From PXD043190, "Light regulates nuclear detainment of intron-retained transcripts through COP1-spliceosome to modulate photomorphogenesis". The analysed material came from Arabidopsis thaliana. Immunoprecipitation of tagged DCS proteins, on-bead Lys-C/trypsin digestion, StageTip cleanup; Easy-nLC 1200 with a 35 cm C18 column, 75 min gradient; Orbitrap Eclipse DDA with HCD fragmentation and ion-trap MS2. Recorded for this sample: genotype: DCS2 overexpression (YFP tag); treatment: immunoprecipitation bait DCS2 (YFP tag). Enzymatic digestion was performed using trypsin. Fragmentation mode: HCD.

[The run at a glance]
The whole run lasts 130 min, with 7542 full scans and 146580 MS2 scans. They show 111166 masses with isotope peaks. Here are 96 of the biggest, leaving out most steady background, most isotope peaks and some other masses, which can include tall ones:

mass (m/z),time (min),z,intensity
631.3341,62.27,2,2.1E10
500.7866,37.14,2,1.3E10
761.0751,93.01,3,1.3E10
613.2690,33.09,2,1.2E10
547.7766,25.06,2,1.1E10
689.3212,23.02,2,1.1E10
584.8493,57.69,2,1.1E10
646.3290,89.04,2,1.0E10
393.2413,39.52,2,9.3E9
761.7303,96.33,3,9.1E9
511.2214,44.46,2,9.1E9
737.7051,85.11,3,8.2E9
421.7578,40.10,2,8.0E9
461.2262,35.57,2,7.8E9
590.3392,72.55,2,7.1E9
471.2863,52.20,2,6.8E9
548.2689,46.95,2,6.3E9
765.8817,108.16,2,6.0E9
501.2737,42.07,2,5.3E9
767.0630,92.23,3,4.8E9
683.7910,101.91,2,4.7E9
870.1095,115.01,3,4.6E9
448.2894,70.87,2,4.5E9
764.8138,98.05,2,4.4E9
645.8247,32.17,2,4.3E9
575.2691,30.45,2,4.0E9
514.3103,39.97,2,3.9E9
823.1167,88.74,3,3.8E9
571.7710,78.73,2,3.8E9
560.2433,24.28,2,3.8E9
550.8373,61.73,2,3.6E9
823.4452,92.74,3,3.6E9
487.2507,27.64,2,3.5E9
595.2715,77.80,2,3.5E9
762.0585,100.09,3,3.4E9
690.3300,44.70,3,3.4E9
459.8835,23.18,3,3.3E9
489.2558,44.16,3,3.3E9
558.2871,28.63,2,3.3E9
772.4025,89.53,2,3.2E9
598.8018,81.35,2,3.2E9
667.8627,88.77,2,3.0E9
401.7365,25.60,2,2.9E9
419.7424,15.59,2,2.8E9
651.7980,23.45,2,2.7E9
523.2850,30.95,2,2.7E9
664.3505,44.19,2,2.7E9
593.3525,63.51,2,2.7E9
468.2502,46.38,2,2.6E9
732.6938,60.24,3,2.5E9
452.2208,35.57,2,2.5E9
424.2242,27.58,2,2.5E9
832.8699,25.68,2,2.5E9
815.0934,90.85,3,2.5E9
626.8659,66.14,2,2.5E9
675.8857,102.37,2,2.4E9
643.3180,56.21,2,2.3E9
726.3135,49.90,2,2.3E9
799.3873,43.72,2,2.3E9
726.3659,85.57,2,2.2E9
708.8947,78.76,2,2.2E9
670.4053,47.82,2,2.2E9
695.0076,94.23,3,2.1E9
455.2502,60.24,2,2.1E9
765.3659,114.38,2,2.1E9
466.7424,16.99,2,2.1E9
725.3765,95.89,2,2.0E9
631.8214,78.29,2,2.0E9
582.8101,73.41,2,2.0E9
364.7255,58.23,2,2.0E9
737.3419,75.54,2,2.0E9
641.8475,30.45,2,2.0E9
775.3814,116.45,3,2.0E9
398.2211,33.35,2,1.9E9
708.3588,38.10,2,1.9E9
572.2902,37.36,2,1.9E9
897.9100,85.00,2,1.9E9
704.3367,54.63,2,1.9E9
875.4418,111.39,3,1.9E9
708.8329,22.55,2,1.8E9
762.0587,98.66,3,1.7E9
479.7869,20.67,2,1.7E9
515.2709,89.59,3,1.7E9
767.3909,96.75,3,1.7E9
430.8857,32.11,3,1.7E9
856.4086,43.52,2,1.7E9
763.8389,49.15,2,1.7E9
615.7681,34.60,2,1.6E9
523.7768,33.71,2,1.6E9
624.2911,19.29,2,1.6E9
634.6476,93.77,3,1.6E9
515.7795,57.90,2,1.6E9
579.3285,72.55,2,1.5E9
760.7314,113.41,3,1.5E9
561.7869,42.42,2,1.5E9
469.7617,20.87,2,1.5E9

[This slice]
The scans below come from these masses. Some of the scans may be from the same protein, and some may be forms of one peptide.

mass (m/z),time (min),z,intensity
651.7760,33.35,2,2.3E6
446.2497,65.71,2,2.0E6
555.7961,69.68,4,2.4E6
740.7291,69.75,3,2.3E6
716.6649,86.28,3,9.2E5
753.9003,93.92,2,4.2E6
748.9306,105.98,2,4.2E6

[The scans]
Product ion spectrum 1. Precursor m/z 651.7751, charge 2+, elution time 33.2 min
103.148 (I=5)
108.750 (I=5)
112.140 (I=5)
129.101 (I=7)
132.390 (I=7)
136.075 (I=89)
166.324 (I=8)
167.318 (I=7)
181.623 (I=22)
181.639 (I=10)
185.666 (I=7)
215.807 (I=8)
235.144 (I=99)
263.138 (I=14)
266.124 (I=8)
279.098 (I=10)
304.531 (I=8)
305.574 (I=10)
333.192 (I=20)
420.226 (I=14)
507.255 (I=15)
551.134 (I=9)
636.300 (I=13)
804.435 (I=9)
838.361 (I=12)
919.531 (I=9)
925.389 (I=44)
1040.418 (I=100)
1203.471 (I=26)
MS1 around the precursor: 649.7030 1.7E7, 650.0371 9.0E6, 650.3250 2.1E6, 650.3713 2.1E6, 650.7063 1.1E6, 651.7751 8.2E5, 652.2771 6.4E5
Interpreted peaks:
ion	m/z
y2	333.19
y3	420.23
y4	507.26
y5	636.30
y7	838.36
y8	925.39
y9	1040.42
y10	1203.47
b2	263.14
y1-H2O	129.10
a2	235.14
int(YD)	279.10
Imm-Y	136.08
Top hit: VYDSSDESSWK
Reliability: 0.99
Protein: Mitochondrial Rho GTPase 1 (MIRO1, Q8RXF8)

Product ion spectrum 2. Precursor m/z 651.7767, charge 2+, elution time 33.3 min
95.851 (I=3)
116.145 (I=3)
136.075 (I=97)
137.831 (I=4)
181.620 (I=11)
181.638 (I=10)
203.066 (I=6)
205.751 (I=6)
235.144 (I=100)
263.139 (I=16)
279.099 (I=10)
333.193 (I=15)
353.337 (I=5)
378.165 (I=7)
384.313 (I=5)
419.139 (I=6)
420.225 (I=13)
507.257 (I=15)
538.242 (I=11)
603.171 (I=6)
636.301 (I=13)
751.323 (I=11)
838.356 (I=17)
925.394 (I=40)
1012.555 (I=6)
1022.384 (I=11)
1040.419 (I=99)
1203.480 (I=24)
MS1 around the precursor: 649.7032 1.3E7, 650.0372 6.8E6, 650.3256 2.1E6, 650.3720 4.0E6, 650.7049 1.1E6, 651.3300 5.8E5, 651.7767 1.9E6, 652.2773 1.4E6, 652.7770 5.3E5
The same precursor as scan 1 and at about the same time. The peaks in common include that scan's y2, y3, y4, y5, y7, y8, y9 and y10.
Interpreted peaks:
ion	m/z
y2	333.19
y3	420.23
y4	507.26
y5	636.30
y6	751.32
y7	838.36
y8	925.39
y9	1040.42
y10	1203.48
b2	263.14
b3	378.17
a2	235.14
int(DS)	203.07
int(YD)	279.10
int(SSDE)	419.14
Imm-Y	136.08
Top hit: VYDSSDESSWK
Reliability: 0.99
Protein: Mitochondrial Rho GTPase 1 (MIRO1, Q8RXF8)

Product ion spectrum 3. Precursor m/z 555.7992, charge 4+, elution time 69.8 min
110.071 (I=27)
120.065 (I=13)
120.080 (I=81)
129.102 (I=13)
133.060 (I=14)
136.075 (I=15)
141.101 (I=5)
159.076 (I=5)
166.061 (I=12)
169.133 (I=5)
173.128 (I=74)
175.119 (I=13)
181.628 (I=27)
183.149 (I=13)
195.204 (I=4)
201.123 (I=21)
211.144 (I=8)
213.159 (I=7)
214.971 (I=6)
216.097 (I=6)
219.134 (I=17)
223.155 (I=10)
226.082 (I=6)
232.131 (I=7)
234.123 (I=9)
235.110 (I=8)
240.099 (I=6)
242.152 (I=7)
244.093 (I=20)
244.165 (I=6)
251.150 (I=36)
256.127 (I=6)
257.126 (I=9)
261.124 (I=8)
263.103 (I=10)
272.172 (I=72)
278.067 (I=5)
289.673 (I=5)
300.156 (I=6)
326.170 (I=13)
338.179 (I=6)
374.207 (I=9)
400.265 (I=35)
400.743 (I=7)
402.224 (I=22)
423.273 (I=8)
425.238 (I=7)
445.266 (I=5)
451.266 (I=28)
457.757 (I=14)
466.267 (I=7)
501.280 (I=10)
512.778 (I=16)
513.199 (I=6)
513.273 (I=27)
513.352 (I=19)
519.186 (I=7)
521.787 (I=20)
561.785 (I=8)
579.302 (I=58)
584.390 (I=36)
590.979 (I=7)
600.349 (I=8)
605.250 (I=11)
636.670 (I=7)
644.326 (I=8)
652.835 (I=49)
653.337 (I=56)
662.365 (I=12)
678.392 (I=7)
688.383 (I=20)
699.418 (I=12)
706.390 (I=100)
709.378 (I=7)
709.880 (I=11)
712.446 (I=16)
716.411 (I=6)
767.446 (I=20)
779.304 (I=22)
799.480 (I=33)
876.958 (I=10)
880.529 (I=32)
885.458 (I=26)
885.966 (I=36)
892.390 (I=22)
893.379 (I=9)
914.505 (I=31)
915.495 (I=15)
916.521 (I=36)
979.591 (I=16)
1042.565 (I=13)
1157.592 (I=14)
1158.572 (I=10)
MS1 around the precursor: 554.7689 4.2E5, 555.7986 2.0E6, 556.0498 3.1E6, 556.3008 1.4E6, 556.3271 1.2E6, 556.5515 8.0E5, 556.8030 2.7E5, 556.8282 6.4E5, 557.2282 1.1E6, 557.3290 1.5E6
Interpreted peaks:
ion	m/z
y1	175.12
y2	272.17
y3	400.27
y4	513.35
y5	584.39
y6	712.45
y7	799.48
y8	914.51
y8++	457.76
y9	1042.57
y9++	521.79
y10	1157.59
y10++	579.30
y11++	652.84
y12++	709.38
y16++	885.46
b2	201.12
b4	451.27
b7	706.39
b8++	402.22
b9	916.52
y9-H2O++	512.78
y9-NH3++	513.27
y11-NH3++	644.33
y16-NH3++	876.96
b7-H2O	688.38
a2	173.13
a4	423.27
a7	678.39
int(TG)	159.08
int(PL-CO)	183.15
int(PL)	211.14
int(VL)	213.16
int(SQ)	216.10
int(LH-CO)	223.16
int(FD-CO)	235.11
int(DQ)	244.09
int(LH)	251.15
int(PTG)	256.13
int(FD)	263.10
int(PTGPL)	466.27
Imm-H	110.07
Imm-F	120.08
y11++ isotope	653.34
y12++ isotope	709.88
y16++ isotope	885.97
Top hit: TVLHPTGPLFDQDSQALKPR
Reliability: 0.99
Protein: Mitochondrial Rho GTPase 1 (MIRO1, Q8RXF8)

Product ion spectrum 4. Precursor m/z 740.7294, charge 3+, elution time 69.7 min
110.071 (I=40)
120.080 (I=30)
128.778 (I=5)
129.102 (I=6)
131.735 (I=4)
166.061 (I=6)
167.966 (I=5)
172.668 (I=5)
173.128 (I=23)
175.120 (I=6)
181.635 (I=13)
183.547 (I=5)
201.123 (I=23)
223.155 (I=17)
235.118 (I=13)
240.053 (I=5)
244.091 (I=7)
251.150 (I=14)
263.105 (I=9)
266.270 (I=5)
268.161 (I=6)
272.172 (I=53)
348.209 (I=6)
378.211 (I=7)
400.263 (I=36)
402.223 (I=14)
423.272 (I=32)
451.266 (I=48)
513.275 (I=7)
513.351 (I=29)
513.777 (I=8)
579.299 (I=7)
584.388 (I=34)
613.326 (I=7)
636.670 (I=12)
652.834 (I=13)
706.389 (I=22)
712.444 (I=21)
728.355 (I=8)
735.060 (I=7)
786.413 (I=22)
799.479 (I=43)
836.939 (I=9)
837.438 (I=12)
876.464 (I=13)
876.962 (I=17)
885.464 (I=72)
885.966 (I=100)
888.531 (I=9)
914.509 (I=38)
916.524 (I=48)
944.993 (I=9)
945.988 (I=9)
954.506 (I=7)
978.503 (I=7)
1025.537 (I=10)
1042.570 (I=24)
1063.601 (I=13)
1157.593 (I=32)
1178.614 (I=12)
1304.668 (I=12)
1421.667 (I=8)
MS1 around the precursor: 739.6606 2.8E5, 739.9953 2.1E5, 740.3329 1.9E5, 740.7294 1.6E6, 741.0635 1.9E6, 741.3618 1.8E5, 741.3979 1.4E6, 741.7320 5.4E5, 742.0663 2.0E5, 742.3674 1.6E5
Same neutral mass as scan 3, at another charge and at about the same time. Shared peaks include scan 3's y6, y7, y8, y9, y10, y10++, y11++ and y16++.
Interpreted peaks:
ion	m/z
y1	175.12
y2	272.17
y3	400.26
y4	513.35
y5	584.39
y6	712.44
y7	799.48
y8	914.51
y9	1042.57
y10	1157.59
y10++	579.30
y11	1304.67
y11++	652.83
y14++	786.41
y15++	836.94
y16++	885.46
b2	201.12
b4	451.27
b7	706.39
b8++	402.22
b9	916.52
b10	1063.60
b11	1178.61
y6-NH3++	348.21
y9-NH3	1025.54
y9-NH3++	513.28
y16-H2O++	876.46
y16-NH3++	876.96
y17-H2O++	944.99
a2	173.13
a4	423.27
a9	888.53
precursor-NH3+++	735.06
int(LH-CO)	223.16
int(HP)	235.12
int(DQ)	244.09
int(LH)	251.15
int(FD)	263.11
Imm-H	110.07
Imm-F	120.08
y9-NH3++ isotope	513.78
y15++ isotope	837.44
y16++ isotope	885.97
Top hit: TVLHPTGPLFDQDSQALKPR
Reliability: 0.99
Protein: Mitochondrial Rho GTPase 1 (MIRO1, Q8RXF8)

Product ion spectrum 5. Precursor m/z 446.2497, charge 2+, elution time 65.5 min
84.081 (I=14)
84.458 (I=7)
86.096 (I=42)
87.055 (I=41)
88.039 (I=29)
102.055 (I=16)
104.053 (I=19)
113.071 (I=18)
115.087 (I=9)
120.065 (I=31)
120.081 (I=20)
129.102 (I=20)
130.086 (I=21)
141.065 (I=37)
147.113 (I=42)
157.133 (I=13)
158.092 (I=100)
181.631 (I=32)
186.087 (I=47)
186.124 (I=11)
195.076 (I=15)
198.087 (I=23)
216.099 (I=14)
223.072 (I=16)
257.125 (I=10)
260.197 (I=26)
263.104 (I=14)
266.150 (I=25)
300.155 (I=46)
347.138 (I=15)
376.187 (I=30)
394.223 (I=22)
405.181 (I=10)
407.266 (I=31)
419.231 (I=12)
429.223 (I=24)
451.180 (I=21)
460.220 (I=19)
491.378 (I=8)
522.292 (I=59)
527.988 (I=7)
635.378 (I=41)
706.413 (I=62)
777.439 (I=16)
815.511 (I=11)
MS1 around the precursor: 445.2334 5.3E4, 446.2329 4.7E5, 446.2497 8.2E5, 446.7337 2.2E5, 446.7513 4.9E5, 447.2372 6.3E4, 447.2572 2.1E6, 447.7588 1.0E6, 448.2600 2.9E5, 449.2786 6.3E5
Interpreted peaks:
ion	m/z
y1	147.11
y2	260.20
y3	407.27
y4	522.29
y5	635.38
y6	706.41
b2	186.09
b3	257.13
y1-H2O	129.10
y1-NH3	130.09
a1	87.06
a2	158.09
int(DF)	263.10
int(AID)	300.16
int(IDF)	376.19
Imm-K-NH3	84.08
Imm-L/I	86.10
Imm-D	88.04
Imm-F	120.08
Top hit: NAAIDFLK
Reliability: 0.99
Protein: Mitochondrial Rho GTPase 1 (MIRO1, Q8RXF8)

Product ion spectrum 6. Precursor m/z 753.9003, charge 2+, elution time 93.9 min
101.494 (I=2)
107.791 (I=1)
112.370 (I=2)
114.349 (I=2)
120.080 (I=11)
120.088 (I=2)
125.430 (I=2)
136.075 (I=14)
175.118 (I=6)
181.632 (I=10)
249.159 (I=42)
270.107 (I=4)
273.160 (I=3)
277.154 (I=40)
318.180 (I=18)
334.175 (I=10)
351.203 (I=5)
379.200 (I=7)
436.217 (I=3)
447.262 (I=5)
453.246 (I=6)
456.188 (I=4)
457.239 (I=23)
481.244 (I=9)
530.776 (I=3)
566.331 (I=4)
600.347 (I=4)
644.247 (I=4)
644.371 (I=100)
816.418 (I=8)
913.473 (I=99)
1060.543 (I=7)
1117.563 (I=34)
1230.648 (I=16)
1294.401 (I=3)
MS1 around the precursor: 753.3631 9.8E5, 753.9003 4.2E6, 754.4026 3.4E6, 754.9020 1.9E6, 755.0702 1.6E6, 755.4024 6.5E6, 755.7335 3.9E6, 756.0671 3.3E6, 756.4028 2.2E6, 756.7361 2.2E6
Interpreted peaks:
ion	m/z
y1	175.12
y6	644.37
y8	816.42
y9	913.47
y9++	457.24
y10	1060.54
y10++	530.78
y11	1117.56
y12	1230.65
b2	277.15
b4	447.26
a2	249.16
int(PGD)	270.11
int(IGF)	318.18
int(YIG)	334.18
int(YIGF)	481.24
Imm-F	120.08
Imm-Y	136.08
Top hit: IYIGFPGDPSTAIR
Reliability: 0.99
Protein: Mitochondrial Rho GTPase 1 (MIRO1, Q8RXF8)

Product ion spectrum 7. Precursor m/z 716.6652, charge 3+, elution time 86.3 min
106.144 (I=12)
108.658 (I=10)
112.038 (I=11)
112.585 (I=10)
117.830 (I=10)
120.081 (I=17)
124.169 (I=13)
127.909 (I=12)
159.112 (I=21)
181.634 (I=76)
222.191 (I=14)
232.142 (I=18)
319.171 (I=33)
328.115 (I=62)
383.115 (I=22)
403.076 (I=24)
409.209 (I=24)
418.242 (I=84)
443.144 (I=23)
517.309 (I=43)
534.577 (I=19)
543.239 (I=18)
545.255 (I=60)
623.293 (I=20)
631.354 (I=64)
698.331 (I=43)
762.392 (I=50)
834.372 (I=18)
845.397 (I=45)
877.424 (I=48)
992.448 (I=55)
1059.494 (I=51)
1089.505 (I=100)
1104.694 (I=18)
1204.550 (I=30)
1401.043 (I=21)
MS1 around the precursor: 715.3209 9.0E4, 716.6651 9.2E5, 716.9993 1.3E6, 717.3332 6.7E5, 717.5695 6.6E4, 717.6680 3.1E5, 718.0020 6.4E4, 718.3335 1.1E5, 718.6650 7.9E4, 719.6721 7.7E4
Interpreted peaks:
ion	m/z
y2	232.14
y3	319.17
y4	418.24
y5	517.31
y6	631.35
y7	762.39
y8	877.42
y9	992.45
y10	1089.51
y10++	545.26
b7	698.33
b8	845.40
b10	1059.49
b6-H2O	623.29
a2	159.11
int(DPD)	328.12
int(DPDD)	443.14
Imm-F	120.08
Top hit: SVMHSVGFVDPDDMNVVSGR
Reliability: 0.99
Protein: Dehydrogenase/reductase SDR family member FEY (FEY, F4JJR8)

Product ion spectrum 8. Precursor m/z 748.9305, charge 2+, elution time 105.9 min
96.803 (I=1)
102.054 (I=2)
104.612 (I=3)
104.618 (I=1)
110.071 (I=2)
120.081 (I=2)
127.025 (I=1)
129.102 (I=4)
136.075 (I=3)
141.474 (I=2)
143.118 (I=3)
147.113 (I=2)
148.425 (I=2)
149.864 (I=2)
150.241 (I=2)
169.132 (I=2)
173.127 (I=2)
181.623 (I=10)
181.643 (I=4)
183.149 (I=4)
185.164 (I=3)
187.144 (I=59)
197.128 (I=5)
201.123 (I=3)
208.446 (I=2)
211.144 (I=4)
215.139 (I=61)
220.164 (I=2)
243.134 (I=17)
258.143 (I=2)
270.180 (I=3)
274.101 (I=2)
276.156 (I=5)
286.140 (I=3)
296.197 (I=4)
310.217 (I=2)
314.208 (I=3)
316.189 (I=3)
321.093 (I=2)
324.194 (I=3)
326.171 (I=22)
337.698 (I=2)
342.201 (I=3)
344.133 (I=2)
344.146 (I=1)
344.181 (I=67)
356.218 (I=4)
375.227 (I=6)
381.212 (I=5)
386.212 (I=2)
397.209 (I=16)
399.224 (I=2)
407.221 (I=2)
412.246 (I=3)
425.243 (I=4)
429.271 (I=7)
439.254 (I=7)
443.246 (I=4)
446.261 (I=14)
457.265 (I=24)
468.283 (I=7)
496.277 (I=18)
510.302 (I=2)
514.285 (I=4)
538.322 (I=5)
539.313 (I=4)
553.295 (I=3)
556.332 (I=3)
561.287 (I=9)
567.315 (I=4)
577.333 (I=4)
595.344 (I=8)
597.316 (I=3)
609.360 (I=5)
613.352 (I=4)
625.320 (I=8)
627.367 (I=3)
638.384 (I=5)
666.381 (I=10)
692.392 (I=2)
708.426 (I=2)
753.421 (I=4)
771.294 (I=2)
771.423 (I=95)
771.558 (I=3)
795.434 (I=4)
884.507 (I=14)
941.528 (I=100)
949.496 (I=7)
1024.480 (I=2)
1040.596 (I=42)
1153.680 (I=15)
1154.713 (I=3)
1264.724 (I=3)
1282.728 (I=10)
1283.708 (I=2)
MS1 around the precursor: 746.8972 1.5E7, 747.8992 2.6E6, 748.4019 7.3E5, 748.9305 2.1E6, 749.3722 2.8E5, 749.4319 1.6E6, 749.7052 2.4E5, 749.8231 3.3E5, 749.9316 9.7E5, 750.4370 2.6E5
Interpreted peaks:
ion	m/z
y1	147.11
y2	276.16
y3	375.23
y4	446.26
y5	561.29
y7	771.42
y7++	386.21
y8	884.51
y9	941.53
y10	1040.60
y11	1153.68
y12	1282.73
b2	215.14
b3	344.18
b4	457.27
b5	556.33
b6	613.35
y1-H2O	129.10
y2-H2O	258.14
y12-H2O	1264.72
b2-H2O	197.13
b3-H2O	326.17
b4-H2O	439.25
b5-H2O	538.32
b6-H2O	595.34
b7-H2O	708.43
a2	187.14
a3	316.19
a4	429.27
int(LP-CO)	183.15
int(LP)	211.14
int(LE)	243.13
int(LVG)	270.18
int(DAV)	286.14
int(ELV-H2O)	324.19
int(ELV)	342.20
int(LEL)	356.22
int(PLDA)	397.21
int(ELVG)	399.22
int(PLDAV)	496.28
int(PLDAVE)	625.32
Imm-E	102.05
Top hit: TLELVGLPLDAVEK
Reliability: 0.99
Protein: Dehydrogenase/reductase SDR family member FEY (FEY, F4JJR8)

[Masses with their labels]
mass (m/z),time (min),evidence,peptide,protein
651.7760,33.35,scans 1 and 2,VYDSSDESSWK,MIRO1
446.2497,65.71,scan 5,NAAIDFLK,MIRO1
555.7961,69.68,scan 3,TVLHPTGPLFDQDSQALKPR,MIRO1
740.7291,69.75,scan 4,TVLHPTGPLFDQDSQALKPR,MIRO1
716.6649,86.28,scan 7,SVMHSVGFVDPDDMNVVSGR,FEY
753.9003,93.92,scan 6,IYIGFPGDPSTAIR,MIRO1
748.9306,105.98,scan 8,TLELVGLPLDAVEK,FEY

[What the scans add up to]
- Scans 1, 2, 3, 4, 5 and 6: 4 peptides of Mitochondrial Rho GTPase 1 (MIRO1, Q8RXF8). These scans cover residues 179-198, 318-325, 398-411 and 509-519 of its 648 residues.
- Scans 7 and 8: 2 peptides of Dehydrogenase/reductase SDR family member FEY (FEY, F4JJR8). These scans cover residues 199-218 and 347-360 of its 376 residues.